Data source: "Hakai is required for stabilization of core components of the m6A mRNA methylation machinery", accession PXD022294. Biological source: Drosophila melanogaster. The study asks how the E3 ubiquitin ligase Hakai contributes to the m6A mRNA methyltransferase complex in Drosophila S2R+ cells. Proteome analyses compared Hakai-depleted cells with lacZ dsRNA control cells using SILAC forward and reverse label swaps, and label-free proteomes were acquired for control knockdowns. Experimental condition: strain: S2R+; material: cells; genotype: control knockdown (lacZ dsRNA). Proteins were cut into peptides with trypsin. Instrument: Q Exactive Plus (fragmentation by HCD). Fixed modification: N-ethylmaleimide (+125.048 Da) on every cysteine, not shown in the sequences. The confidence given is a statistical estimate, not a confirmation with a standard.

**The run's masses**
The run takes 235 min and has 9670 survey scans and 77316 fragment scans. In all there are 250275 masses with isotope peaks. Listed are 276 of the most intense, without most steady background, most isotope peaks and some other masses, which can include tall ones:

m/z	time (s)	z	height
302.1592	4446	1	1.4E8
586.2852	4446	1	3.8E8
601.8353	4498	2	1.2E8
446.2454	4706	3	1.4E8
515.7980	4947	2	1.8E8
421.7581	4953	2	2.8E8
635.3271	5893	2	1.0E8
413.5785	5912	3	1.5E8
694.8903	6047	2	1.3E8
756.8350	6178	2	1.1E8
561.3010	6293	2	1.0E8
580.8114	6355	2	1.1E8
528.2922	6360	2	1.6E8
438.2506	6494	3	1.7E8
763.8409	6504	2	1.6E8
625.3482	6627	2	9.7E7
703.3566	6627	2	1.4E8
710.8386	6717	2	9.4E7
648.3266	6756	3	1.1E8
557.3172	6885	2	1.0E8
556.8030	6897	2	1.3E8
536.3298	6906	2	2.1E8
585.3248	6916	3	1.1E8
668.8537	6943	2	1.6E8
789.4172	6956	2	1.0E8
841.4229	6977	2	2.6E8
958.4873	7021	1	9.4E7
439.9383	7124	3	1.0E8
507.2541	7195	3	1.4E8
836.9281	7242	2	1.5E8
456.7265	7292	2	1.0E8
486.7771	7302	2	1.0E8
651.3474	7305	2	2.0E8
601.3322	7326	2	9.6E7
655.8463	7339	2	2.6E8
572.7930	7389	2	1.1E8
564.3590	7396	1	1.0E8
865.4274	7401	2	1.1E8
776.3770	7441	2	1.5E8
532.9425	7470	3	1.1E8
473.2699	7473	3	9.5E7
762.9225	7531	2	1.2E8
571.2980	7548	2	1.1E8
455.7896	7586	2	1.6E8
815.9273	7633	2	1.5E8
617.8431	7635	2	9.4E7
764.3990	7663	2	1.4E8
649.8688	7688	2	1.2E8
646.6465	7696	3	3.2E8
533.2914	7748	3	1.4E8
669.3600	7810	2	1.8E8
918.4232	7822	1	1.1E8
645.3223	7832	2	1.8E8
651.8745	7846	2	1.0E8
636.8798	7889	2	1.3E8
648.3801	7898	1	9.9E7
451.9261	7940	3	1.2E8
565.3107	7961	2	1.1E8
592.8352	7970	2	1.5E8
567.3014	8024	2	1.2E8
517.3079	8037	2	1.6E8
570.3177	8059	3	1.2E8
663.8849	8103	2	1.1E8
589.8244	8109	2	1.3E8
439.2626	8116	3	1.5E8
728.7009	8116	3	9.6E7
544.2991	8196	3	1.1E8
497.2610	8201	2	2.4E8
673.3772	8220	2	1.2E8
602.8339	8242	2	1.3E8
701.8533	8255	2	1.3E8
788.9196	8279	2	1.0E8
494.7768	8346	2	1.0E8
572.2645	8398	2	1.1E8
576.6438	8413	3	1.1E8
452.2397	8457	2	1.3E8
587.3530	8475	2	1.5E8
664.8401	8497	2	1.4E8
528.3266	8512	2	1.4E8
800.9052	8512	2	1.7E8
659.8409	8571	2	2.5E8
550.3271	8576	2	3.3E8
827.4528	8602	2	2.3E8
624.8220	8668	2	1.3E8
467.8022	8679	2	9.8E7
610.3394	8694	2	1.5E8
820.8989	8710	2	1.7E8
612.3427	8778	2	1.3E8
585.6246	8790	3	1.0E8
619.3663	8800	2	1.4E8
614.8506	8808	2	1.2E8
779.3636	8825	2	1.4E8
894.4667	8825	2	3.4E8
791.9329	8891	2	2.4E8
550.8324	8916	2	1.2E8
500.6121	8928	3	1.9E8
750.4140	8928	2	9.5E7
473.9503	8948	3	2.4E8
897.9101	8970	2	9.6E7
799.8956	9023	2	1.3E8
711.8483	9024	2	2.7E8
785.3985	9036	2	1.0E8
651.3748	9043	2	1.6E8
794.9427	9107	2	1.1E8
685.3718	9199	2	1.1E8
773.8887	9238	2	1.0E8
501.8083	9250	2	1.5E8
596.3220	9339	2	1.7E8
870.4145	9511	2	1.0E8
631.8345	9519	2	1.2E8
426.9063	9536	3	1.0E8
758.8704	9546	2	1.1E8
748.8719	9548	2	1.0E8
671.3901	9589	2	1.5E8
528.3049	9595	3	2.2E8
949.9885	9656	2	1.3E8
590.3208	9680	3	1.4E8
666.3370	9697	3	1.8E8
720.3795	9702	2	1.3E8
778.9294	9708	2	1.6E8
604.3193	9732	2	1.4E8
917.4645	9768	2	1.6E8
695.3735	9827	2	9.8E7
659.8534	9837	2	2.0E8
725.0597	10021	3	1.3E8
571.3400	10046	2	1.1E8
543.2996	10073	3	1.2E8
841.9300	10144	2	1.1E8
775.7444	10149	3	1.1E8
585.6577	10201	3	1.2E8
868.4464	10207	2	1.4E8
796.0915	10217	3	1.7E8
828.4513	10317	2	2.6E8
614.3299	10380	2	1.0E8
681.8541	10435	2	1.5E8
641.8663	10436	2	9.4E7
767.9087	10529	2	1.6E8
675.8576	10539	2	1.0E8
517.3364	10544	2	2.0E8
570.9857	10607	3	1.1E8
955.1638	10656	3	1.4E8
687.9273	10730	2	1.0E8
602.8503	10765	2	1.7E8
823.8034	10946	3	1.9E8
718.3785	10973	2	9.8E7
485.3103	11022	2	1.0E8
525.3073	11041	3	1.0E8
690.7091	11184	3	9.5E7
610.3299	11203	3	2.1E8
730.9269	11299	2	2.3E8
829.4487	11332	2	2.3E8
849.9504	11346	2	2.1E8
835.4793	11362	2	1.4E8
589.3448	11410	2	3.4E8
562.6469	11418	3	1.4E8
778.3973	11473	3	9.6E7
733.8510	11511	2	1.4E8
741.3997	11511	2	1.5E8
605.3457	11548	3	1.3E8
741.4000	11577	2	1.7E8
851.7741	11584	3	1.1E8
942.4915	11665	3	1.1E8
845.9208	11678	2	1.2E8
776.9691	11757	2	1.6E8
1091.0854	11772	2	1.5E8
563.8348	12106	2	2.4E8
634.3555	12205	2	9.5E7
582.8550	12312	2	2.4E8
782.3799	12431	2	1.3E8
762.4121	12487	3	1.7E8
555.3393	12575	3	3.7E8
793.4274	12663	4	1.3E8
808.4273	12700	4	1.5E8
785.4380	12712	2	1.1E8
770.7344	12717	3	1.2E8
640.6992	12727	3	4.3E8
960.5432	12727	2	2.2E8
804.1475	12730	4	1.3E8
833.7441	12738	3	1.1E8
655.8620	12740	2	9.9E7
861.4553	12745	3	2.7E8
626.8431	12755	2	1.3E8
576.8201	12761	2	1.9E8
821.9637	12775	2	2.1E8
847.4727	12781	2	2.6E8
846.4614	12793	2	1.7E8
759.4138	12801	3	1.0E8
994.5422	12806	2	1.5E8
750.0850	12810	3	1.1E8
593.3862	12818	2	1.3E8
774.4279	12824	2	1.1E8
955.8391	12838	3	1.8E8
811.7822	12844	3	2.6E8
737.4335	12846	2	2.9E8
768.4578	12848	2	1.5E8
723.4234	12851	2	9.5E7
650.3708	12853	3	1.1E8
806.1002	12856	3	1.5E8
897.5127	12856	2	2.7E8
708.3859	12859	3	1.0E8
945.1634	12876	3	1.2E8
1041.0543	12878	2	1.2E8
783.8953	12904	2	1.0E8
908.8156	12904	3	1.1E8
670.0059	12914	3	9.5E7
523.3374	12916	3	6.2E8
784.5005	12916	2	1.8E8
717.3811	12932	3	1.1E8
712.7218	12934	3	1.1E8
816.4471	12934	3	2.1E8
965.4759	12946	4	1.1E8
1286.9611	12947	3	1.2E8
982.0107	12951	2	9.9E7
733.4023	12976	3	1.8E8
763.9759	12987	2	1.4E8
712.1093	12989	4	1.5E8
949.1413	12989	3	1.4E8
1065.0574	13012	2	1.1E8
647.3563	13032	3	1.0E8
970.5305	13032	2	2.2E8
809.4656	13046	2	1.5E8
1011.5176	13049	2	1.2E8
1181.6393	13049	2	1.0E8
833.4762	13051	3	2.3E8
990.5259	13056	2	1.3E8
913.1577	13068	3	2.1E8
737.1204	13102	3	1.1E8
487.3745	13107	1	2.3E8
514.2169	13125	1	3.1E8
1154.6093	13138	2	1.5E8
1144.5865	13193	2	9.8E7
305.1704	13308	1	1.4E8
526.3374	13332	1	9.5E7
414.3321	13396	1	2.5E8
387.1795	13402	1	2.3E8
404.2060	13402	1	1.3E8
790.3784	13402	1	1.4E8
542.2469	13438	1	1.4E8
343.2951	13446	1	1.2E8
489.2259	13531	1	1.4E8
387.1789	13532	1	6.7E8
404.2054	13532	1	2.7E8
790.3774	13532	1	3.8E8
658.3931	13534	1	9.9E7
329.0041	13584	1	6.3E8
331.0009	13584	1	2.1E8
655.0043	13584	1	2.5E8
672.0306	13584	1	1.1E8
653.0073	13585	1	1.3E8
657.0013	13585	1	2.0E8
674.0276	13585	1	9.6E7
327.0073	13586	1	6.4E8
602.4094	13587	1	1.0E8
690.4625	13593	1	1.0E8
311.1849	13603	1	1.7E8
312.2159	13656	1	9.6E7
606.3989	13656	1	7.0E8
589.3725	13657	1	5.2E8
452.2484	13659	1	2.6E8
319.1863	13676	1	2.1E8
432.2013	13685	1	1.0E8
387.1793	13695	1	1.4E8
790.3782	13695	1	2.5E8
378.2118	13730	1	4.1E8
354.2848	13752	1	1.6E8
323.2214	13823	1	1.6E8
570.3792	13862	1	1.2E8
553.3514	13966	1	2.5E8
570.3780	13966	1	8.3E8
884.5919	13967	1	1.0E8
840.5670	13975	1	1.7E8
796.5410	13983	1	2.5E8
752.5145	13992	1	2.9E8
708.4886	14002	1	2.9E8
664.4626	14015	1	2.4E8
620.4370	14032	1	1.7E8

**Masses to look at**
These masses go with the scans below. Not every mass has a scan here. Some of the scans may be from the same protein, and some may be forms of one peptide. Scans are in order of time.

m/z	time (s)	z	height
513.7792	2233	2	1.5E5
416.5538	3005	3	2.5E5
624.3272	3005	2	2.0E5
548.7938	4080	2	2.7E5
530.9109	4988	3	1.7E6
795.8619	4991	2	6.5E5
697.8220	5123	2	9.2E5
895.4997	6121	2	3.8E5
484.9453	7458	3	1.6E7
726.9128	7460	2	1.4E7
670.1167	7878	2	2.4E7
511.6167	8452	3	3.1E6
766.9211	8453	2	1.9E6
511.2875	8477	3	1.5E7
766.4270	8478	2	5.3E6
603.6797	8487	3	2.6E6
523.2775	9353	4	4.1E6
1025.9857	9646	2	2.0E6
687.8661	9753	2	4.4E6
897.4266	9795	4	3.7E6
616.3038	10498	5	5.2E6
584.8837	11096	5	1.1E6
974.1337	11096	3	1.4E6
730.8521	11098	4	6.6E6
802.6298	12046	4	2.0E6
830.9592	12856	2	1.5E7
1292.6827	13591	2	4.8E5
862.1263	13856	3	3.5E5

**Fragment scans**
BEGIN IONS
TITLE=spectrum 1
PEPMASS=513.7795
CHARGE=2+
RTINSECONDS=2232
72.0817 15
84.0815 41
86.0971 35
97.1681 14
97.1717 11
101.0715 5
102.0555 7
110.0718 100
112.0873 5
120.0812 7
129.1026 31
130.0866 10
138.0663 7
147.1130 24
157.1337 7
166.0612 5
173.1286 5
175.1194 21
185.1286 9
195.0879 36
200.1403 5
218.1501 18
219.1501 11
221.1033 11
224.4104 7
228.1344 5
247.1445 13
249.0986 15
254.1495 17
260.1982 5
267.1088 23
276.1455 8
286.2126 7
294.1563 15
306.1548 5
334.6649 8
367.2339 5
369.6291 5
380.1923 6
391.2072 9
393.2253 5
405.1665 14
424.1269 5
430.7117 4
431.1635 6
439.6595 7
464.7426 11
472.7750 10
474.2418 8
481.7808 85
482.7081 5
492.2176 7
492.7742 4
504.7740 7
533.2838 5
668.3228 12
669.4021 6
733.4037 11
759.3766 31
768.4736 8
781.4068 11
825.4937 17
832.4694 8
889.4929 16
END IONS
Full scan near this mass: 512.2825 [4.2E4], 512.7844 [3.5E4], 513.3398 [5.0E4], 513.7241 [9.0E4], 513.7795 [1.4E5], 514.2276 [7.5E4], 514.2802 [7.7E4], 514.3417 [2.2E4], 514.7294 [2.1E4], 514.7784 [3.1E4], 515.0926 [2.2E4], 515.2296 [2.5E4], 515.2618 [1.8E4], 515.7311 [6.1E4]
First choice: HGVVM(+15.99)QALR
Assignment confidence: very high
Annotated peaks: 72.08 -> immonium V, 86.10 -> immonium L/I, 101.07 -> immonium Q, 110.07 -> immonium H, 112.09 -> immonium R-NH3, 175.12 -> y1, 195.09 -> b2, 276.15 -> b3-H2O, 294.16 -> b3, 334.66 -> b6(2+), 393.23 -> b4, 474.24 -> int. VVM(+15.99)Q, 481.78 -> parent-CH4SO(2+), 504.77 -> parent-H2O(2+), 668.32 -> b6, 669.40 -> y6-CH4SO, 733.40 -> y6, 768.47 -> y7-CH4SO, 825.49 -> y8-CH4SO, 832.47 -> y7, 889.49 -> y8

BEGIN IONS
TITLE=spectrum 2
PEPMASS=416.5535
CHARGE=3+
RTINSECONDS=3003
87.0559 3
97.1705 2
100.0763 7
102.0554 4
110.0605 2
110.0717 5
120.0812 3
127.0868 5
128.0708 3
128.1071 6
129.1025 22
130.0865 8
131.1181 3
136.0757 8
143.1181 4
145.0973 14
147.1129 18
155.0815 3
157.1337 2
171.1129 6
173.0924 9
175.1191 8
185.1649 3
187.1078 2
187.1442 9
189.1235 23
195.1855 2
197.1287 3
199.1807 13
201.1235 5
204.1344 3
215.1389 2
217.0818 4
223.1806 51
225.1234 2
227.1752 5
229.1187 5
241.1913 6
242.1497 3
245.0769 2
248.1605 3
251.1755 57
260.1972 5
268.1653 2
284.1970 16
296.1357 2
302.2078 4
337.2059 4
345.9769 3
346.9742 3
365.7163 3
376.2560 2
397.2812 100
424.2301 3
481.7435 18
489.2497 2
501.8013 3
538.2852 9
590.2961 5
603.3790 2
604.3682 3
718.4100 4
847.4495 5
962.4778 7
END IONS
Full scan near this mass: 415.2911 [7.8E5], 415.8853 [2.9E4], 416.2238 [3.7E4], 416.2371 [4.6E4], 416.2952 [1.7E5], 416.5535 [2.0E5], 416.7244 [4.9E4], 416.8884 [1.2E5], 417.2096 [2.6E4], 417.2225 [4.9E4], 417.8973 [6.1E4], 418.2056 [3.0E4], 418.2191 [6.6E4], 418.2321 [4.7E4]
First choice: ATLDEDNLKTK
Assignment confidence: very high
Annotated peaks: 87.06 -> immonium N, 102.06 -> immonium E, 129.10 -> y1-H2O, 130.09 -> y1-NH3, 145.10 -> a2, 147.11 -> y1, 155.08 -> b2-H2O, 173.09 -> b2, 248.16 -> y2, 268.17 -> b3-H2O, 376.26 -> y3, 424.23 -> y7(2+), 481.74 -> y8(2+), 538.29 -> y9(2+), 603.38 -> y5, 718.41 -> y6, 847.45 -> y7, 962.48 -> y8

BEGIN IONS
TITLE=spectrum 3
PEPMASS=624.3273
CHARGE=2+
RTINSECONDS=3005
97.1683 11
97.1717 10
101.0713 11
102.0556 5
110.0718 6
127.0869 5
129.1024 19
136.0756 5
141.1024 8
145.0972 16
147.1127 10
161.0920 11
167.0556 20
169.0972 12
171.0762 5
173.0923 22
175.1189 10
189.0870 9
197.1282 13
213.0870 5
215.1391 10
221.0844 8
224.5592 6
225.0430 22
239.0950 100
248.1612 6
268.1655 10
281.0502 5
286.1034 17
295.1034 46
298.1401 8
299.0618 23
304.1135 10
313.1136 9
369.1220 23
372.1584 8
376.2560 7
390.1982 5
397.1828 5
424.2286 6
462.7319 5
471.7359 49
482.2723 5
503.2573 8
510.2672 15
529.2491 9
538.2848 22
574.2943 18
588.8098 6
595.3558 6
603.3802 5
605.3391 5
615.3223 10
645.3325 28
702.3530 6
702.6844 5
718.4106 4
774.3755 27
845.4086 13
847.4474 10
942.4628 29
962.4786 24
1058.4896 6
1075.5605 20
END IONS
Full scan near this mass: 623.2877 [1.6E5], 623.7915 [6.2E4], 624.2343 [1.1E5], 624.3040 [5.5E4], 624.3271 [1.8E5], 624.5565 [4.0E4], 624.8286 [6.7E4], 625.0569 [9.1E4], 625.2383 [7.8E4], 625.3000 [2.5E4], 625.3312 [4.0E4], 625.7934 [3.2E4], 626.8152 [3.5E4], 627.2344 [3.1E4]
Same neutral mass as scan 2, at another charge and at about the same time. Shared peaks include that scan's y2, y3, y5, y6, y7, y7(2+), y8 and y9(2+).
First choice: ATLDEDNLKTK
Assignment confidence: very high
Annotated peaks: 102.06 -> immonium E, 129.10 -> y1-H2O, 145.10 -> a2, 147.11 -> y1, 173.09 -> b2, 248.16 -> y2, 268.17 -> b3-H2O, 376.26 -> y3, 424.23 -> y7(2+), 538.28 -> y9(2+), 588.81 -> y10(2+), 603.38 -> y5, 615.32 -> parent-H2O(2+), 718.41 -> y6, 847.45 -> y7, 962.48 -> y8, 1075.56 -> y9
Likely also present: TSDPAEAAEQAR/2 at m/z 623.29, with 175.12 -> y1, 189.09 -> b2, 304.11 -> b3, 503.26 -> y4, 574.29 -> y5, 645.33 -> y6, 774.38 -> y7, 845.41 -> y8, 942.46 -> y9

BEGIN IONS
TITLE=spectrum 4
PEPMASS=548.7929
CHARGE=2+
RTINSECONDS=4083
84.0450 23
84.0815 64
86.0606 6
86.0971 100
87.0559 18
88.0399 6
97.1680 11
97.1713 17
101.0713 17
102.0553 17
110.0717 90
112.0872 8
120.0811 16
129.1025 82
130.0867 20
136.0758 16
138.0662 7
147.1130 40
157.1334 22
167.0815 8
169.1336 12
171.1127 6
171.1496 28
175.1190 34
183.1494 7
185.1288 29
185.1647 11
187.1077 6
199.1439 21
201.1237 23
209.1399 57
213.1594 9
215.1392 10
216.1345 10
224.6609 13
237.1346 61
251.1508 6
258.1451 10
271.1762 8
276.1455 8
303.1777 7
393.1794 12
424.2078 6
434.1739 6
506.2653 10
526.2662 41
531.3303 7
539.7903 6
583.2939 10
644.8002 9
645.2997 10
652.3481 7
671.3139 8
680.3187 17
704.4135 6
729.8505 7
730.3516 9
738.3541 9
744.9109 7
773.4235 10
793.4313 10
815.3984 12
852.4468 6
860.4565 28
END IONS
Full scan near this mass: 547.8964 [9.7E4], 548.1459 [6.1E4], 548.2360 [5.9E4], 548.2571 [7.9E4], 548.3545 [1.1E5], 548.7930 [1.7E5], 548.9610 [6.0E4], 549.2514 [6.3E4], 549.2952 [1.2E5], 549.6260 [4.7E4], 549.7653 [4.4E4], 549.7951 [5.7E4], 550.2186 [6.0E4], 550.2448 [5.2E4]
First choice: none found

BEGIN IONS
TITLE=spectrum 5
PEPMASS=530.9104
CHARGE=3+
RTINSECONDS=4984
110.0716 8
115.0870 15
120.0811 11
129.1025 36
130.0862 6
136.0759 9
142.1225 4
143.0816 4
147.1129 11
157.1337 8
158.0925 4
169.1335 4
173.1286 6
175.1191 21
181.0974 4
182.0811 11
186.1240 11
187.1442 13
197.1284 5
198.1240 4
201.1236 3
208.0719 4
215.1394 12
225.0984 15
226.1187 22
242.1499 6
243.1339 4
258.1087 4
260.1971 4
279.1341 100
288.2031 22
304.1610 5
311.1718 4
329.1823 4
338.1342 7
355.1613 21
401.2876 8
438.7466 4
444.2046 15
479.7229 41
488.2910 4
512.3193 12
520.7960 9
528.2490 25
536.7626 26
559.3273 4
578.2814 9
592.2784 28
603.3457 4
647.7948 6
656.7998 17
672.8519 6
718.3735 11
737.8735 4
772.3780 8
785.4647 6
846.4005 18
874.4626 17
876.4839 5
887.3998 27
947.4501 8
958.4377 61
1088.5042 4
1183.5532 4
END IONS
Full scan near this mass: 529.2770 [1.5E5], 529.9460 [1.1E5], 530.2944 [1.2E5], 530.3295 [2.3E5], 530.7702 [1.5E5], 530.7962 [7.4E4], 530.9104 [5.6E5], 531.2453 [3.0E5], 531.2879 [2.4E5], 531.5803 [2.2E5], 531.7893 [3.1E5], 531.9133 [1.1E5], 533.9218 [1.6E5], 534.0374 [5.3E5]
First choice: SHYRDLDAPQEPY
Assignment confidence: very high
Annotated peaks: 110.07 -> immonium H, 136.08 -> immonium Y, 182.08 -> y1, 198.12 -> int. PQ-CO, 225.10 -> b2, 226.12 -> int. PQ, 258.11 -> int. QE, 279.13 -> y2, 355.16 -> int. PQE, 444.20 -> b7(2+), 479.72 -> b8(2+), 528.25 -> b9(2+), 592.28 -> b10(2+), 647.79 -> b11-H2O(2+), 656.80 -> b11(2+), 772.38 -> b6, 887.40 -> b7, 958.44 -> b8, 1183.55 -> b10

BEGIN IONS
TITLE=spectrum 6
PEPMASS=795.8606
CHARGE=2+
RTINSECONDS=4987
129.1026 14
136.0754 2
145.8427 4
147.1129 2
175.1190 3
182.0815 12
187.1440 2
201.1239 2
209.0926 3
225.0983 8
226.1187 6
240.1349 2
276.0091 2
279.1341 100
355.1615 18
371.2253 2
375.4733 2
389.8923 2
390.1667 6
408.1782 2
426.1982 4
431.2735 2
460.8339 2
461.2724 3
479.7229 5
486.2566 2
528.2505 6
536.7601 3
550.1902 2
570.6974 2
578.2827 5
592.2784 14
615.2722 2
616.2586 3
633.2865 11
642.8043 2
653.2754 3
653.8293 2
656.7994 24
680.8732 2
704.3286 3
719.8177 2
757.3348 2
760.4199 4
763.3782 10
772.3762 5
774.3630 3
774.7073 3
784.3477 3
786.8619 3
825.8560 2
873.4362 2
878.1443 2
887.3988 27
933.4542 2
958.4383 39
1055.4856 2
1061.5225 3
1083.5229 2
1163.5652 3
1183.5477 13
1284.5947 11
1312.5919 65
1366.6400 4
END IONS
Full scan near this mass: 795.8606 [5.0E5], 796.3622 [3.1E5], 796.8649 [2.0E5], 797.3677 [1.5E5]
Same neutral mass as scan 5, in a different charge state and at about the same time. Shared peaks include scan 5's b8, b8(2+), b9(2+), b10, b10(2+), b11(2+), y1 and y2.
First choice: SHYRDLDAPQEPY
Assignment confidence: very high
Annotated peaks: 136.08 -> immonium Y, 182.08 -> y1, 225.10 -> b2, 226.12 -> int. PQ, 279.13 -> y2, 355.16 -> int. PQE, 390.17 -> y3-H2O, 408.18 -> y3, 426.20 -> int. APQE, 479.72 -> b8(2+), 528.25 -> b9(2+), 592.28 -> b10(2+), 615.27 -> y5-H2O, 616.26 -> y5-NH3, 633.29 -> y5, 656.80 -> b11(2+), 704.33 -> y6, 772.38 -> b6, 786.86 -> parent-H2O(2+), 887.40 -> b7, 958.44 -> b8, 1055.49 -> b9, 1183.55 -> b10, 1284.59 -> a11, 1312.59 -> b11, 1366.64 -> y11

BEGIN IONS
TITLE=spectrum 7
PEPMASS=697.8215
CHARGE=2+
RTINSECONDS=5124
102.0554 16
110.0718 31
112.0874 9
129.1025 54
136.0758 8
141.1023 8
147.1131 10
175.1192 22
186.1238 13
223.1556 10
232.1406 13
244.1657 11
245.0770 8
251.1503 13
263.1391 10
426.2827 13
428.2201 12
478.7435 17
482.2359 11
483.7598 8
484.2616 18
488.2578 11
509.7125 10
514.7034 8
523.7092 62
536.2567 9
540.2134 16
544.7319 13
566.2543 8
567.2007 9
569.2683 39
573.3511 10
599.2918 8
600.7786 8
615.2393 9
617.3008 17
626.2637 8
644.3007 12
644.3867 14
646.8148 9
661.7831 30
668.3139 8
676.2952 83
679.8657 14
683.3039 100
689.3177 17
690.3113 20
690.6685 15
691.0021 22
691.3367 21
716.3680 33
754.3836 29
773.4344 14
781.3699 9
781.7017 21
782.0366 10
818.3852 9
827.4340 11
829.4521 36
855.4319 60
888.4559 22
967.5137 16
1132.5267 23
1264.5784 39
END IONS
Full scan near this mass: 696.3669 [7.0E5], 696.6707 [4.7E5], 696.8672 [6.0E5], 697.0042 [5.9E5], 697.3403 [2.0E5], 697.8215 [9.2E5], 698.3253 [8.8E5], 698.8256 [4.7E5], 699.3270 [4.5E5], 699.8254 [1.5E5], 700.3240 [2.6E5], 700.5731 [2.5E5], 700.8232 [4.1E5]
First choice: unassigned
Seems to contain ions of: RIGVFAEDEDTTGKSYSGR/3 at m/z 696.67, with 175.12 -> y1, 232.14 -> y2, 426.28 -> b4, 482.24 -> y4, 569.27 -> y5, 573.35 -> b5, 644.39 -> b6, 754.38 -> y7, 773.43 -> b7, 855.43 -> y8, 888.46 -> b8, 1132.53 -> b10

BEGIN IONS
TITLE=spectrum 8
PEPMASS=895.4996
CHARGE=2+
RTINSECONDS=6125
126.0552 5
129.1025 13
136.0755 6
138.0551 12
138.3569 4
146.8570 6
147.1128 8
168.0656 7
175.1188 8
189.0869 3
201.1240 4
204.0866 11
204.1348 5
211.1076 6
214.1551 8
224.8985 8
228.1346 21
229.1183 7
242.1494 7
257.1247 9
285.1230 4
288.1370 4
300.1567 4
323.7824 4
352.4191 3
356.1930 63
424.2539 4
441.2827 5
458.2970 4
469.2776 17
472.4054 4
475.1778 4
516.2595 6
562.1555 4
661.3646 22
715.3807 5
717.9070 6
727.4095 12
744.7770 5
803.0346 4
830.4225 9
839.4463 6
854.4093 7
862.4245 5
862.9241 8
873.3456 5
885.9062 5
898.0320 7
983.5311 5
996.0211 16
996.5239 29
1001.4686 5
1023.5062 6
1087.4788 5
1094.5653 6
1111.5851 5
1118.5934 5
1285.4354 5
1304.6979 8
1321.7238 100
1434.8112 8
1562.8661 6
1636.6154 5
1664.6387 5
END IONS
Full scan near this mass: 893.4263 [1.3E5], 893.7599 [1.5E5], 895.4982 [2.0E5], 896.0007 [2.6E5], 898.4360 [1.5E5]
First choice: VQQIPIQQQGPQQLGK
Assignment confidence: very high
Annotated peaks: 129.10 -> y1-H2O, 147.11 -> y1, 204.13 -> y2, 211.11 -> b2-NH3, 214.16 -> int. QI-CO, 228.13 -> b2, 242.15 -> int. QI, 257.12 -> int. QQ, 356.19 -> b3, 441.28 -> a4, 469.28 -> b4, 661.36 -> y12(2+), 717.91 -> y13(2+), 727.41 -> y7, 983.53 -> y9, 1094.57 -> y10-NH3, 1111.59 -> y10, 1304.70 -> y12-NH3, 1321.72 -> y12, 1434.81 -> y13, 1562.87 -> y14

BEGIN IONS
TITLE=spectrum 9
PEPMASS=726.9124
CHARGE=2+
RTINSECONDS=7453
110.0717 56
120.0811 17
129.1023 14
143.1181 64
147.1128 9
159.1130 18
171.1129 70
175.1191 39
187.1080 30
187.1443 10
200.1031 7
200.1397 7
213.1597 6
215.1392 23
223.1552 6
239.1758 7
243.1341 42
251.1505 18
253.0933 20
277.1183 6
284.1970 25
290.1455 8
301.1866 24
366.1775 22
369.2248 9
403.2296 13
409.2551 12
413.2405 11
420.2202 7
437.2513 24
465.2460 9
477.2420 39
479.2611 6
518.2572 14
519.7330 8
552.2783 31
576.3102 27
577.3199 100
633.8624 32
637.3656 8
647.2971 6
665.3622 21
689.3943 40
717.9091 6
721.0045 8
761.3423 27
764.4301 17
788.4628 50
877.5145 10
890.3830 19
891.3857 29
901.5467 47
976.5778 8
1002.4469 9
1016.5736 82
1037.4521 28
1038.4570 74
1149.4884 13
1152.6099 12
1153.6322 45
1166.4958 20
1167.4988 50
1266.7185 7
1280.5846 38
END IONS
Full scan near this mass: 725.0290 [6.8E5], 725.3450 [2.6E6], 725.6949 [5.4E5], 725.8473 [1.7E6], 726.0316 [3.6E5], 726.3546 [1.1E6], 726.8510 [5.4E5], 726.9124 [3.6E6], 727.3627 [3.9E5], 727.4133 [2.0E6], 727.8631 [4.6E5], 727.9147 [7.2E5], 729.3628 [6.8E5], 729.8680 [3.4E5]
First choice: SVIHDIVLVGGSTR
Assignment confidence: very high
Annotated peaks: 110.07 -> immonium H, 159.11 -> a2, 175.12 -> y1, 187.11 -> b2, 213.16 -> int. VI, 223.16 -> int. IH-CO, 251.15 -> int. IH, 253.09 -> int. HD, 366.18 -> int. IHD, 409.26 -> a4, 420.22 -> y4, 437.25 -> b4, 465.25 -> int. VIHD, 477.24 -> y5, 479.26 -> int. IHDI, 552.28 -> b5, 576.31 -> y6, 577.32 -> y11(2+), 633.86 -> y12(2+), 637.37 -> a6, 665.36 -> b6, 689.39 -> y7, 717.91 -> parent-H2O(2+), 764.43 -> b7, 788.46 -> y8, 877.51 -> b8, 901.55 -> y9, 976.58 -> b9, 1016.57 -> y10, 1153.63 -> y11, 1266.72 -> y12
Likely also present: AVLEFENEDIDR/2 at m/z 725.35, with 171.11 -> b2, 284.20 -> b3, 290.15 -> y2, 403.23 -> y3, 413.24 -> b4, 518.26 -> y4, 647.30 -> y5, 761.34 -> y6, 890.38 -> y7, 1037.45 -> y8, 1166.50 -> y9

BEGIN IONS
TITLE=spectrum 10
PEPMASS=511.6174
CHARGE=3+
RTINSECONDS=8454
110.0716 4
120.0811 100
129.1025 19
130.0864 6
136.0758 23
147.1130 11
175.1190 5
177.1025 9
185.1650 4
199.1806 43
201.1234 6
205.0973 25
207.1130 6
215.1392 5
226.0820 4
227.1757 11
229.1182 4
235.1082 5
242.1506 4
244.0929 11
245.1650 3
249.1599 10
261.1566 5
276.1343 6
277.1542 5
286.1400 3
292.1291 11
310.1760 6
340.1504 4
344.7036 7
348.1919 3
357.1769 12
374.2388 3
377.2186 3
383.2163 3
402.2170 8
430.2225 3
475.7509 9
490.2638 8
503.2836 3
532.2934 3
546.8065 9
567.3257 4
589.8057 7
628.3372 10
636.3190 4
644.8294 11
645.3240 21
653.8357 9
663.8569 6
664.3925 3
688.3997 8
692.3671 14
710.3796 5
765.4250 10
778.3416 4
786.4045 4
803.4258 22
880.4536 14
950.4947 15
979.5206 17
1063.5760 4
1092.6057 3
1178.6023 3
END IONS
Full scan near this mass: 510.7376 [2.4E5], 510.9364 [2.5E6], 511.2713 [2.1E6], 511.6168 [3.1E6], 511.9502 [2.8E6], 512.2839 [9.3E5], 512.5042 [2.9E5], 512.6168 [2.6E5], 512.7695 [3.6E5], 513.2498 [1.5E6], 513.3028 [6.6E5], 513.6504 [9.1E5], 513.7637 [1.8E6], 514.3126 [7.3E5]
First choice: LLQDLFN(+0.98)GKELNK
Assignment confidence: very high
Annotated peaks: 120.08 -> immonium F, 129.10 -> y1-H2O, 130.09 -> y1-NH3, 147.11 -> y1, 199.18 -> a2, 201.12 -> int. DL-CO, 227.18 -> b2, 229.12 -> int. DL, 242.15 -> int. LQ, 244.09 -> int. QD, 261.16 -> y2, 344.70 -> y6(2+), 357.18 -> int. LQD, 374.24 -> y3, 402.22 -> y7(2+), 475.75 -> y8(2+), 503.28 -> y4, 532.29 -> y9(2+), 589.81 -> y10(2+), 628.34 -> b11-NH3(2+), 644.83 -> y11-H2O(2+), 645.32 -> y11-NH3(2+), 653.84 -> y11(2+), 688.40 -> y6, 710.38 -> y12(2+), 786.40 -> y7-NH3, 803.43 -> y7, 950.49 -> y8, 1063.58 -> y9, 1178.60 -> y10

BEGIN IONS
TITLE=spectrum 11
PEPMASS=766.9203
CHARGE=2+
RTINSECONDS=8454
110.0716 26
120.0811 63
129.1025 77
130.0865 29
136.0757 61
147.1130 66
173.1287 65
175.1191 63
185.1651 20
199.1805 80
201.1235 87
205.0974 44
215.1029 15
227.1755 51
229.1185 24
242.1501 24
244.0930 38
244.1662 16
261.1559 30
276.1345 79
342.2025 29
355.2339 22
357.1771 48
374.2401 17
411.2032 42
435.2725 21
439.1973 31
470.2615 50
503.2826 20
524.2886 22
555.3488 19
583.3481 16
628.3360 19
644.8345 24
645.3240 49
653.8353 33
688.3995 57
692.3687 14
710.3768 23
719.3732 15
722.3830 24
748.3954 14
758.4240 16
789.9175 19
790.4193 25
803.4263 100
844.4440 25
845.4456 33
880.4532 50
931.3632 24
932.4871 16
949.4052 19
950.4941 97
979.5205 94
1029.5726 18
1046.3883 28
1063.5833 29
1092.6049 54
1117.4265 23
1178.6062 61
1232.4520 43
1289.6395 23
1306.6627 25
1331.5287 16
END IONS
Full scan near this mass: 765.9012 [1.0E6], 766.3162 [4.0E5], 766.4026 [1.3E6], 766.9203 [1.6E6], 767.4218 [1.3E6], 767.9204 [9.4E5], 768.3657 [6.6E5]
The same neutral mass as scan 10, in a different charge state and at about the same time. Recurring here: that scan's y4, y6, y7, y8, y9, y10, y11(2+) and y12(2+).
First choice: LLQDLFN(+0.98)GKELNK
Assignment confidence: very high
Annotated peaks: 120.08 -> immonium F, 129.10 -> y1-H2O, 130.09 -> y1-NH3, 147.11 -> y1, 199.18 -> a2, 201.12 -> int. DL-CO, 227.18 -> b2, 229.12 -> int. DL, 242.15 -> int. LQ, 244.09 -> int. QD, 261.16 -> y2, 355.23 -> b3, 357.18 -> int. LQD, 374.24 -> y3, 470.26 -> b4, 503.28 -> y4, 555.35 -> a5, 583.35 -> b5, 628.34 -> b11-NH3(2+), 644.83 -> y11-H2O(2+), 645.32 -> y11-NH3(2+), 653.84 -> y11(2+), 688.40 -> y6, 710.38 -> y12(2+), 803.43 -> y7, 845.45 -> b7, 932.49 -> y8-H2O, 950.49 -> y8, 1063.58 -> y9, 1178.61 -> y10, 1289.64 -> y11-NH3, 1306.66 -> y11

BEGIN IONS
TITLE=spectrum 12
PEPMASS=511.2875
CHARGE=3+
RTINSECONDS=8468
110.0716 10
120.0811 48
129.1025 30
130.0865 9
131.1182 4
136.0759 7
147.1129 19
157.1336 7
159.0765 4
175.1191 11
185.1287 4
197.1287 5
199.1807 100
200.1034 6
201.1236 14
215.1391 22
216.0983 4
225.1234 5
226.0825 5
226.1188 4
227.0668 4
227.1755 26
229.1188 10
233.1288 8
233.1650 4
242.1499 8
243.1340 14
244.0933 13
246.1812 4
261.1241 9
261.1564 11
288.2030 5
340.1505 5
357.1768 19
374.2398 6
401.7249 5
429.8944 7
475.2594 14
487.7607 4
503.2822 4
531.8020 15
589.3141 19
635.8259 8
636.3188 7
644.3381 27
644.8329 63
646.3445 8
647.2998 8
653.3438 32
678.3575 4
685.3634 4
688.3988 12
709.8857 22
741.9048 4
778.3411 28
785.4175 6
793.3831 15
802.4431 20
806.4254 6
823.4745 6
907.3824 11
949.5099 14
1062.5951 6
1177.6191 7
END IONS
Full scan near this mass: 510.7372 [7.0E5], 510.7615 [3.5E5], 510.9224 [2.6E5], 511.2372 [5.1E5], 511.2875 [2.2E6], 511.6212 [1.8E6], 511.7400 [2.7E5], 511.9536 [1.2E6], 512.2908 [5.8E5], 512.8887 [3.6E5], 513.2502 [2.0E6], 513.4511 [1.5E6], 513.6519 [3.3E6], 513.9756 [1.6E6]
Compared with scan 11, this peptide measures about 0.99 Da lighter. Shared peaks include that scan's b2, y1, y2, y3, y4 and y6. Moved by the same mass, divided by the ion's charge: scan 11's y7 to 802.44, y8 to 949.51, y9 to 1062.60, y10 to 1177.62, y11(2+) to 653.34.
First choice: LLQDLFNGKELNK
Assignment confidence: very high
Annotated peaks: 120.08 -> immonium F, 129.10 -> y1-H2O, 130.09 -> y1-NH3, 147.11 -> y1, 199.18 -> a2, 201.12 -> int. DL-CO, 215.14 -> int. EL-CO, 216.10 -> int. QD-CO, 225.12 -> int. EL-H2O, 227.18 -> b2, 229.12 -> int. DL, 242.15 -> int. LQ, 243.13 -> int. EL, 244.09 -> int. QD, 261.16 -> y2, 357.18 -> int. LQD, 374.24 -> y3, 401.72 -> y7(2+), 475.26 -> y8(2+), 503.28 -> y4, 531.80 -> y9(2+), 589.31 -> y10(2+), 644.34 -> y11-H2O(2+), 644.83 -> y11-NH3(2+), 653.34 -> y11(2+), 688.40 -> y6, 709.89 -> y12(2+), 785.42 -> y7-NH3, 802.44 -> y7, 949.51 -> y8, 1062.60 -> y9, 1177.62 -> y10

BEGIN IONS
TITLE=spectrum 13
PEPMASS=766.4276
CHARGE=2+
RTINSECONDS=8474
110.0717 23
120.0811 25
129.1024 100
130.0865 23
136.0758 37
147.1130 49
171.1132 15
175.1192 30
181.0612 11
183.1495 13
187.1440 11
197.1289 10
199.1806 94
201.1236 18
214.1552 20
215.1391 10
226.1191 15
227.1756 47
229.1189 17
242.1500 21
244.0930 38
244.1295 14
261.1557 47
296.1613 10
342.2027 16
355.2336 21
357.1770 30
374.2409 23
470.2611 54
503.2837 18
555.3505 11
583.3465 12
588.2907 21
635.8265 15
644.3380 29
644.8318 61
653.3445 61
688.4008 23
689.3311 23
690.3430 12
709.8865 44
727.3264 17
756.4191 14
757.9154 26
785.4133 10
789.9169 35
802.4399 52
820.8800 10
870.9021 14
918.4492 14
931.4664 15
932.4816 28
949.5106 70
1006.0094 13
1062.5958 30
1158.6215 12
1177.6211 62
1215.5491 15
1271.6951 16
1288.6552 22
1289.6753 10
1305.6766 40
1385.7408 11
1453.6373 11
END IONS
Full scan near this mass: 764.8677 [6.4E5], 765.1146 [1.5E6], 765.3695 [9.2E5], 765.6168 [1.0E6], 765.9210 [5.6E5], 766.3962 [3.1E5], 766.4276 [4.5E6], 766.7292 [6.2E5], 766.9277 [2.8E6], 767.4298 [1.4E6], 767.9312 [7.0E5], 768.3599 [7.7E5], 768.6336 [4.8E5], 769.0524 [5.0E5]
The same neutral mass as scan 12, in a different charge state and at about the same time. The peaks in common include scan 12's y4, y6, y7, y8, y9, y10, y11(2+) and y12(2+).
First choice: LLQDLFNGKELNK
Assignment confidence: very high
Annotated peaks: 120.08 -> immonium F, 129.10 -> y1-H2O, 130.09 -> y1-NH3, 147.11 -> y1, 199.18 -> a2, 201.12 -> int. DL-CO, 214.16 -> int. LQ-CO, 227.18 -> b2, 229.12 -> int. DL, 242.15 -> int. LQ, 244.09 -> int. QD, 244.13 -> y2-NH3, 261.16 -> y2, 355.23 -> b3, 357.18 -> int. LQD, 374.24 -> y3, 470.26 -> b4, 503.28 -> y4, 555.35 -> a5, 583.35 -> b5, 644.34 -> y11-H2O(2+), 644.83 -> y11-NH3(2+), 653.34 -> y11(2+), 688.40 -> y6, 709.89 -> y12(2+), 757.92 -> parent-NH3(2+), 785.41 -> y7-NH3, 802.44 -> y7, 932.48 -> y8-NH3, 949.51 -> y8, 1062.60 -> y9, 1158.62 -> b10, 1177.62 -> y10, 1271.70 -> b11, 1288.66 -> y11-NH3, 1305.68 -> y11, 1385.74 -> b12

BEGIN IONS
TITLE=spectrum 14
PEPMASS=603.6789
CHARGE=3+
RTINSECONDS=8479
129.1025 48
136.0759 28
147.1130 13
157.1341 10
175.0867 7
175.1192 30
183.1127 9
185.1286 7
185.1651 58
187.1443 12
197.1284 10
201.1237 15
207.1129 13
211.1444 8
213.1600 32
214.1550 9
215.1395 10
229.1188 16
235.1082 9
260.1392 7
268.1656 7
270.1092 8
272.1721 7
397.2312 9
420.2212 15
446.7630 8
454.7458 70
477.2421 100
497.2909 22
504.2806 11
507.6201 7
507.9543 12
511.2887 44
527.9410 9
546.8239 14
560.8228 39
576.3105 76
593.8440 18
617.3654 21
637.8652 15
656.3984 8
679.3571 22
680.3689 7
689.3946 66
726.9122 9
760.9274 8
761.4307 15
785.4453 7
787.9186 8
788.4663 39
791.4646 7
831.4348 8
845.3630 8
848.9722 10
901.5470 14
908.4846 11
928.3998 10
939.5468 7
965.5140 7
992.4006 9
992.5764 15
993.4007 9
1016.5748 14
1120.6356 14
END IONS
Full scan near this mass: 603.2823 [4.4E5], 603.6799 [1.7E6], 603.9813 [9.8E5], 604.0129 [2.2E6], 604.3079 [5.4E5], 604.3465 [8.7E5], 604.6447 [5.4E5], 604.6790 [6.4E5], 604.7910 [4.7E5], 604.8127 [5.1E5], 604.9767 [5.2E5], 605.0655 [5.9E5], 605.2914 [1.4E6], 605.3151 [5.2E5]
Compared with scan 9, the neutral mass is about 356.20 Da heavier. Recurring here: that scan's y1, y4, y5, y6, y7, y8, y9 and y10. Moved by the same mass: scan 9's b5 to 908.48 (b8 here), b7 to 1120.64 (b10 here).
First choice: LDKSVIHDIVLVGGSTR
Assignment confidence: very high
Annotated peaks: 175.12 -> y1, 185.17 -> int. VI-CO, 201.12 -> a2, 213.16 -> int. VI, 229.12 -> b2, 397.23 -> b7(2+), 420.22 -> y4, 454.75 -> b8(2+), 477.24 -> y5, 511.29 -> b9(2+), 560.82 -> b10(2+), 576.31 -> y6, 617.37 -> b11(2+), 656.40 -> b6, 689.39 -> y7, 726.91 -> y14(2+), 788.47 -> y8, 901.55 -> y9, 908.48 -> b8, 1016.57 -> y10, 1120.64 -> b10

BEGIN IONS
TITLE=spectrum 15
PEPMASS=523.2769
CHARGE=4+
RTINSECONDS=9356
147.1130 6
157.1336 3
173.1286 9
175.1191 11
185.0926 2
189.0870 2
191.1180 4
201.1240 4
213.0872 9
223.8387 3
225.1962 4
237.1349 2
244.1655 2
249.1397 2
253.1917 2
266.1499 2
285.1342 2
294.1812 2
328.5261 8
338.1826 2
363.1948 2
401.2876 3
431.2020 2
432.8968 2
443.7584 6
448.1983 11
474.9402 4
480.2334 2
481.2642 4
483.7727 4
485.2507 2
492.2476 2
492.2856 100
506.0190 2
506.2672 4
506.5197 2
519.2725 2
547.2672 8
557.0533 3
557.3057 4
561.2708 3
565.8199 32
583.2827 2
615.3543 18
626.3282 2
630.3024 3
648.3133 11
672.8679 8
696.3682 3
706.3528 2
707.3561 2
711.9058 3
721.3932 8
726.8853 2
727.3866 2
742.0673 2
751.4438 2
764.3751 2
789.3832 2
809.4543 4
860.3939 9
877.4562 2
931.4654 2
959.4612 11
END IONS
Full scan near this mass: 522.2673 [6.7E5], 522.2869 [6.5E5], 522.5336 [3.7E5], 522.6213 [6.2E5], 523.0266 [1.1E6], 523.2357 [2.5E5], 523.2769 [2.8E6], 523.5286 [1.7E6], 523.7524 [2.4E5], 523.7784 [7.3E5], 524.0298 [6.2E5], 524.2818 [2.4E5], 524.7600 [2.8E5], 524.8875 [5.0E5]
First choice: YFHVTPDVFPAREEIIR via the M+1 peak
Assignment confidence: very high
Annotated peaks: 173.13 -> int. VT-CO, 175.12 -> y1, 185.09 -> int. PD-CO, 201.12 -> int. VT, 213.09 -> int. PD, 237.13 -> int. HV, 285.13 -> int. FH, 328.53 -> y8(3+), 338.18 -> int. HVT, 401.29 -> y3, 443.76 -> y7(2+), 448.20 -> b3, 480.23 -> b8(2+), 481.26 -> y12(3+), 483.77 -> y8-NH3(2+), 485.25 -> int. FHVT, 492.29 -> y8(2+), 519.27 -> a4, 547.27 -> b4, 557.31 -> y9-NH3(2+), 565.82 -> y9(2+), 583.28 -> int. PAREE, 615.35 -> y10(2+), 630.30 -> b5-H2O, 648.31 -> b5, 672.87 -> y11(2+), 696.37 -> int. PAREEI, 707.36 -> b12-NH3(2+), 721.39 -> y12(2+), 860.39 -> b7, 931.47 -> a8, 959.46 -> b8

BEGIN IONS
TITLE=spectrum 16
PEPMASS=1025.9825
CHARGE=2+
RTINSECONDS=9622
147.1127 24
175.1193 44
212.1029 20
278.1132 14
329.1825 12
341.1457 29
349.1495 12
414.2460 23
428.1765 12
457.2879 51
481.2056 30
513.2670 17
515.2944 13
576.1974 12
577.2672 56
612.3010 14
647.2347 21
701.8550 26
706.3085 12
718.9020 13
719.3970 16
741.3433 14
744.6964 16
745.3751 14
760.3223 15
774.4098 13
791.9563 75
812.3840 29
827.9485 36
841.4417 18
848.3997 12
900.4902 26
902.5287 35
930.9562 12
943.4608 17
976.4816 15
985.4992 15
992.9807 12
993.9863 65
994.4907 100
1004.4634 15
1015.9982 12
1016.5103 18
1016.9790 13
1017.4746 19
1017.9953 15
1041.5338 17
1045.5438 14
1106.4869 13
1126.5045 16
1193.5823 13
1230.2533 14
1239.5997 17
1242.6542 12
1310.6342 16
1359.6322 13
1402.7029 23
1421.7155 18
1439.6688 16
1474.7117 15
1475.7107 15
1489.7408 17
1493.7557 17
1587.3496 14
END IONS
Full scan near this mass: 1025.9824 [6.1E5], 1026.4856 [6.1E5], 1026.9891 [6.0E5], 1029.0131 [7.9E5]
First choice: not identified

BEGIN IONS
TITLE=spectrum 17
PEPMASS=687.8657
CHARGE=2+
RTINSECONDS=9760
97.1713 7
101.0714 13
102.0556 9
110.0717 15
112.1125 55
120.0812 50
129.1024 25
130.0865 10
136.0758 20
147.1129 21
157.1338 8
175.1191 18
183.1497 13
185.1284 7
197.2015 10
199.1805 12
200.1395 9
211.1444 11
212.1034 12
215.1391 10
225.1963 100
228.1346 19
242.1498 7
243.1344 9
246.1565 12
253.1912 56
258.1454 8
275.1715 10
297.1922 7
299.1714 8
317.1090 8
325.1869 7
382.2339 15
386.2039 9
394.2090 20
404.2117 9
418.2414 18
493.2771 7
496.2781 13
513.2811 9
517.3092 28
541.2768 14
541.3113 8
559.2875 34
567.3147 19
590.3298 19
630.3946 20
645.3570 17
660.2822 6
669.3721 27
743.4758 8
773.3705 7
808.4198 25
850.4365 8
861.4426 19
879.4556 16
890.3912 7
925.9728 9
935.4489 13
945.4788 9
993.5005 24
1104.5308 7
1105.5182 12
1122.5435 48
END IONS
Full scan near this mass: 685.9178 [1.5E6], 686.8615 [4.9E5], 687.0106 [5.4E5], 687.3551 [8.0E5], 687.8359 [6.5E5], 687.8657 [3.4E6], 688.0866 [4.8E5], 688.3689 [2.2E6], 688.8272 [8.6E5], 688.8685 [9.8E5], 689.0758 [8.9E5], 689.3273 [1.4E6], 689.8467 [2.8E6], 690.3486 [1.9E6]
First choice: not identified

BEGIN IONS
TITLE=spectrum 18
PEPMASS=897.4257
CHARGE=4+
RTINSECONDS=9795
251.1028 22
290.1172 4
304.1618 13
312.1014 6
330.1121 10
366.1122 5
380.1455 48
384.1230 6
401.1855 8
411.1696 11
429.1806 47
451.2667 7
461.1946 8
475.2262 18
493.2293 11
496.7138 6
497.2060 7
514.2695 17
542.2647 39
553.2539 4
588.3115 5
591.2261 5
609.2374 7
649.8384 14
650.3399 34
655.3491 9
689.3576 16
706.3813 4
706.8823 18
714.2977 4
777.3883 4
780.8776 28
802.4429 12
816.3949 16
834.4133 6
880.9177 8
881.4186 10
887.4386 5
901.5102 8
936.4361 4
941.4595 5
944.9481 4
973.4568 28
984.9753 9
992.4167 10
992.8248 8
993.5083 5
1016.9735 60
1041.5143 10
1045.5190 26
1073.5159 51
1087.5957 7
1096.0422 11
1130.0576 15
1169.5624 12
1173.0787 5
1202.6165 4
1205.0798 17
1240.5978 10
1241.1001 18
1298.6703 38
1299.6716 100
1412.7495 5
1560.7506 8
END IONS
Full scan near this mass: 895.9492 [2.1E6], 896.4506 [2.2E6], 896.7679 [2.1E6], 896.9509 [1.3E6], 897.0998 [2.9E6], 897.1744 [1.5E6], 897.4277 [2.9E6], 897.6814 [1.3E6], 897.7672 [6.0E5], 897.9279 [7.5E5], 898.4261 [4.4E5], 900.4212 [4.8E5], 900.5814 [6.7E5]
First choice: not identified

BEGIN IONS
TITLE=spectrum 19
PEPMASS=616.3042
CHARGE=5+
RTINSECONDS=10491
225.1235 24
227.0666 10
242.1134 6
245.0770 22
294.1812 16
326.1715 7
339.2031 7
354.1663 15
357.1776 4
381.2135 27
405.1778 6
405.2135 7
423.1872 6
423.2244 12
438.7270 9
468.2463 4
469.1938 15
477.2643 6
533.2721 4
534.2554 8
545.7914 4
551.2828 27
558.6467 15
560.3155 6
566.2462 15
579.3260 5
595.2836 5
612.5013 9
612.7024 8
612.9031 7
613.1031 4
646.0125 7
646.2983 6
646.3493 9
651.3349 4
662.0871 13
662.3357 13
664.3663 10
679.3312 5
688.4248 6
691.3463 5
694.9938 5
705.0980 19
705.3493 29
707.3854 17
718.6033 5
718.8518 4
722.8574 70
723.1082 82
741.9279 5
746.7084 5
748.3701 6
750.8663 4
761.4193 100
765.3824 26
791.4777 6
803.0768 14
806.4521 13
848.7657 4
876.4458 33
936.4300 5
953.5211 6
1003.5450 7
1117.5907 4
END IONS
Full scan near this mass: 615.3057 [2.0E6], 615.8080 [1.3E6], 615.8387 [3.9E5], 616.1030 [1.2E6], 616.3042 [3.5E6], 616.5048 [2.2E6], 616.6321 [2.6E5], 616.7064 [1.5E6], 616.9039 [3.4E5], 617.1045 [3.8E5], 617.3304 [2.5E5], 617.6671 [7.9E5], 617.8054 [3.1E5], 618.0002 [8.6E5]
First choice: STAGDTHLGGEDFDNRLVTHFVQEFKR via the M+1 peak
Assignment confidence: high
Annotated peaks: 242.11 -> b3-H2O, 477.26 -> y7(2+), 545.79 -> y8(2+), 558.65 -> y13(3+), 579.33 -> y4, 612.50 -> parent-H2O(5+), 612.70 -> parent-NH3(5+), 612.90 -> parent-NH3(5+) isotope, 613.10 -> parent-NH3(5+) 2nd isotope, 646.01 -> y15(3+), 646.35 -> y15(3+) isotope, 707.39 -> y5, 765.38 -> y19(3+), 803.08 -> y20(3+), 806.45 -> y6, 848.77 -> y21(3+), 953.52 -> y7

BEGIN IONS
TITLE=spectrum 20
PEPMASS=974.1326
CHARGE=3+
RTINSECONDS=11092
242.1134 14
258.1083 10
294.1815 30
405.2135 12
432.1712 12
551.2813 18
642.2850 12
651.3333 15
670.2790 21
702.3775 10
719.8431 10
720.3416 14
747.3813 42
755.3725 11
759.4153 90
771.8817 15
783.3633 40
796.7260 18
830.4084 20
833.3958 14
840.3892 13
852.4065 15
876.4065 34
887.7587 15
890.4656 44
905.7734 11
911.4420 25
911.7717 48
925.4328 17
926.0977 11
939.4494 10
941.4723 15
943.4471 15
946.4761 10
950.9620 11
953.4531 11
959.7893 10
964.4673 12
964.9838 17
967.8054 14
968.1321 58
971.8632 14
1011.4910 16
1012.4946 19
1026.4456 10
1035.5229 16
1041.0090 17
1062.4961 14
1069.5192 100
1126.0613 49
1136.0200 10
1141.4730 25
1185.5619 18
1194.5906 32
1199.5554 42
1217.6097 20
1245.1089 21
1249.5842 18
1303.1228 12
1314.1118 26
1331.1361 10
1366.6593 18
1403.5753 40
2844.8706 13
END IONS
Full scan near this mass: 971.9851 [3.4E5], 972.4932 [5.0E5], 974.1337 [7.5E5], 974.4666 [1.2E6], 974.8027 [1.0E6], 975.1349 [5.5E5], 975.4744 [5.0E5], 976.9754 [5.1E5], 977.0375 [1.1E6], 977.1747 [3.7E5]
First choice: STAGDTHLGGEDFDNRLVTHFVQEFK
Assignment confidence: very high
Annotated peaks: 242.11 -> b3-H2O, 258.11 -> int. QE, 294.18 -> y2, 405.21 -> y3-H2O, 432.17 -> b5, 551.28 -> y4, 642.29 -> a7, 670.28 -> b7, 755.37 -> a8, 759.42 -> y12(2+), 783.36 -> b8, 840.39 -> b9, 887.76 -> y23(3+), 890.47 -> y14(2+), 911.44 -> y24(3+), 911.77 -> y24(3+) isotope, 939.45 -> y15-NH3(2+), 943.45 -> b18(2+), 968.13 -> parent-H2O(3+), 1012.49 -> y16(2+), 1026.45 -> b11, 1035.52 -> y8, 1041.01 -> y17(2+), 1062.50 -> b20(2+), 1069.52 -> y18(2+), 1126.06 -> y19(2+), 1136.02 -> b21(2+), 1141.47 -> b12, 1185.56 -> b22(2+), 1194.59 -> y20(2+), 1245.11 -> y21(2+), 1249.58 -> b23(2+), 1314.11 -> b24(2+), 1331.14 -> y23(2+), 1366.66 -> y24(2+), 1403.58 -> b14

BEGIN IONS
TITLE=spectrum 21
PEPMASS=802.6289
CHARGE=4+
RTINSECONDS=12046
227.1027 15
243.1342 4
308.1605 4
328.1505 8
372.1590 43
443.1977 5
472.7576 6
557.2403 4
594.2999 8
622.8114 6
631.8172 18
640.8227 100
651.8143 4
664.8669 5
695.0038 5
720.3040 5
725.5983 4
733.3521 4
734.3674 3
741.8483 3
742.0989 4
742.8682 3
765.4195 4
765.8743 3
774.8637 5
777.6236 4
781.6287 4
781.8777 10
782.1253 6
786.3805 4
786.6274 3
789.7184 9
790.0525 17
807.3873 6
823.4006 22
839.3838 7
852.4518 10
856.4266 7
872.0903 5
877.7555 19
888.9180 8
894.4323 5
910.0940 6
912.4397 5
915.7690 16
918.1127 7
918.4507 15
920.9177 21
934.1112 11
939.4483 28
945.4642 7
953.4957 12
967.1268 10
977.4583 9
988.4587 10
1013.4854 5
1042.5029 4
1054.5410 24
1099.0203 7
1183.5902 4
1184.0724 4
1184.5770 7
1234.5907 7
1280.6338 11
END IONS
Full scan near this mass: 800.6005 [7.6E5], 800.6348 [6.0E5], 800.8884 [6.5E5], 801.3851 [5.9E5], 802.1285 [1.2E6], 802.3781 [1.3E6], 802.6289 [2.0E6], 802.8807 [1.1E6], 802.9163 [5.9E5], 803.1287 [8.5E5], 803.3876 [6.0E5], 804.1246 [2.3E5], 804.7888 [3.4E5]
First choice: not identified

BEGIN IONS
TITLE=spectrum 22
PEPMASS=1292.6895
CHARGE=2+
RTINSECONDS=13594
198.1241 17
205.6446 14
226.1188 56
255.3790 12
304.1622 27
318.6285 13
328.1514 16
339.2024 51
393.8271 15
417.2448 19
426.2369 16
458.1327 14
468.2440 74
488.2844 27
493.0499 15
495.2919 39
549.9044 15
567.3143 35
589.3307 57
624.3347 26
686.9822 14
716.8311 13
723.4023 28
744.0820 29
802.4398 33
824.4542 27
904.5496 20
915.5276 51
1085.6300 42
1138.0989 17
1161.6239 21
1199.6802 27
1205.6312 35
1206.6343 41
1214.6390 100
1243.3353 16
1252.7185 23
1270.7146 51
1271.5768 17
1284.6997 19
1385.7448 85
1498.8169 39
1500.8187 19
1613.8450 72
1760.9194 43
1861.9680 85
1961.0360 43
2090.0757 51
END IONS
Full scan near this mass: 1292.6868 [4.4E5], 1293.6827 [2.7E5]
First choice: GVPQIEVTFDIDANGILNVTALER
Assignment confidence: very high
Annotated peaks: 198.12 -> int. PQ-CO, 226.12 -> int. PQ, 304.16 -> y2, 339.20 -> int. PQI, 417.24 -> y3, 468.24 -> int. PQIE, 488.28 -> y4, 495.29 -> b5, 567.31 -> int. PQIEV, 589.33 -> y5, 624.33 -> b6, 723.40 -> b7, 802.44 -> y7, 824.45 -> b8, 915.53 -> y8, 1085.63 -> y10, 1199.68 -> y11, 1205.63 -> y22-H2O(2+), 1214.64 -> y22(2+), 1270.71 -> y12, 1385.74 -> y13, 1498.82 -> y14, 1613.85 -> y15, 1760.92 -> y16, 1861.97 -> y17, 1961.04 -> y18, 2090.08 -> y19

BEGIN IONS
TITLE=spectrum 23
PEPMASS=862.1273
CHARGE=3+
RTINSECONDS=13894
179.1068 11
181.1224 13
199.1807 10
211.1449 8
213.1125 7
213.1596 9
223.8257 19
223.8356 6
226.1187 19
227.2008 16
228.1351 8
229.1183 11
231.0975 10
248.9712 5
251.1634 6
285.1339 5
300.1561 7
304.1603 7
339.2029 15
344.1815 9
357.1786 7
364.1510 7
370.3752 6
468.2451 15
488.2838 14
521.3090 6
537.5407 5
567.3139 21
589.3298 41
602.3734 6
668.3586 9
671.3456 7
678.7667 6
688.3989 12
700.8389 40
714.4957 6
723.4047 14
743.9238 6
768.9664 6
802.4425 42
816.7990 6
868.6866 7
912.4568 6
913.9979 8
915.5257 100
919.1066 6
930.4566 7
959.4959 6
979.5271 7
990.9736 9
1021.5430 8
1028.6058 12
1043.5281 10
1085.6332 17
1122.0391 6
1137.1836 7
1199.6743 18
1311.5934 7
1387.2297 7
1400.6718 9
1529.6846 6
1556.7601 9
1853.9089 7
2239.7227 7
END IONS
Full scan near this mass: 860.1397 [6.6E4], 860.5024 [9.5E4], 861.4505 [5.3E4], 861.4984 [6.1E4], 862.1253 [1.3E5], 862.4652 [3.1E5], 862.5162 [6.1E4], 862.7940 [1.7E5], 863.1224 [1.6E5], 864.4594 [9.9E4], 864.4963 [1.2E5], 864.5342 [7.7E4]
The same neutral mass as scan 22, at another charge, but 5 min later. The peaks in common include that scan's b7, y2, y4, y5, y7, y8, y10 and y11.
First choice: GVPQIEVTFDIDANGILNVTALER
Assignment confidence: high
Annotated peaks: 300.16 -> int. IDA, 304.16 -> y2, 339.20 -> int. PQI, 364.15 -> int. TFD, 468.25 -> int. PQIE, 488.28 -> y4, 567.31 -> int. PQIEV, 589.33 -> y5, 668.36 -> int. PQIEVT, 688.40 -> y6, 723.40 -> b7, 802.44 -> y7, 915.53 -> y8, 1028.61 -> y9, 1085.63 -> y10, 1199.67 -> y11, 1556.76 -> b15

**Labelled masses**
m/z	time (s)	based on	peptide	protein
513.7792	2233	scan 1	HGVVM(+15.99)QALR	Ptip
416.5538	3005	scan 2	ATLDEDNLKTK	Hsc70-4
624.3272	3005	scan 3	ATLDEDNLKTK	Hsc70-4
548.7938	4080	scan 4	unassigned	-
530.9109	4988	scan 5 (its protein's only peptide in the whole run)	SHYRDLDAPQEPY	Ars2-RC (rests on one peptide)
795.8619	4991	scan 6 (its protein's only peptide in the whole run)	SHYRDLDAPQEPY	Ars2-RC (rests on one peptide)
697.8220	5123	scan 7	unassigned	-
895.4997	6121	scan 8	VQQIPIQQQGPQQLGK	Ptip
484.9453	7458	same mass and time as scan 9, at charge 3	SVIHDIVLVGGSTR	Hsc70-4
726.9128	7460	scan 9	SVIHDIVLVGGSTR	Hsc70-4
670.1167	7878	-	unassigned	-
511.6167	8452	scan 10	LLQDLFN(+0.98)GKELNK	Hsc70-4
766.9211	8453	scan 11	LLQDLFN(+0.98)GKELNK	Hsc70-4
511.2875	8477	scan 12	LLQDLFNGKELNK	Hsc70-4
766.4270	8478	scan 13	LLQDLFNGKELNK	Hsc70-4
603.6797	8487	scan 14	LDKSVIHDIVLVGGSTR	Hsc70-4
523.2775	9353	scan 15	YFHVTPDVFPAREEIIR via the M+1 peak	Ptip
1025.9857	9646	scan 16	unassigned	-
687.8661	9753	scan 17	unassigned	-
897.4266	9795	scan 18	unassigned	-
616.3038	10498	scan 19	STAGDTHLGGEDFDNRLVTHFVQEFKR via the M+1 peak	Hsc70-4
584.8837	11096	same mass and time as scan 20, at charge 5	STAGDTHLGGEDFDNRLVTHFVQEFK	Hsc70-4
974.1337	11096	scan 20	STAGDTHLGGEDFDNRLVTHFVQEFK	Hsc70-4
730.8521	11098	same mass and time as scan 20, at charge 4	STAGDTHLGGEDFDNRLVTHFVQEFK	Hsc70-4
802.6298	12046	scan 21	unassigned	-
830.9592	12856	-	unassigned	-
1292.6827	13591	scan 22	GVPQIEVTFDIDANGILNVTALER	Hsc70-4
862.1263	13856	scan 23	GVPQIEVTFDIDANGILNVTALER	Hsc70-4

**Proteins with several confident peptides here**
- Scans 1, 8 and 15: 3 peptides of PAX-interacting protein 1 (Ptip, Q9VUB7). These scans cover residues 1510-1525, 1862-1870 and 2184-2200 of its 2294 residues.
- Scans 2, 3, 9, 10, 11, 12, 13, 14, 19, 20, 22 and 23: 7 peptides of Heat shock 70 kDa protein cognate 4 (Hsc70-4, P11147). These scans cover residues 221-247, 326-342, 349-361, 470-493 and 551-561 of its 651 residues.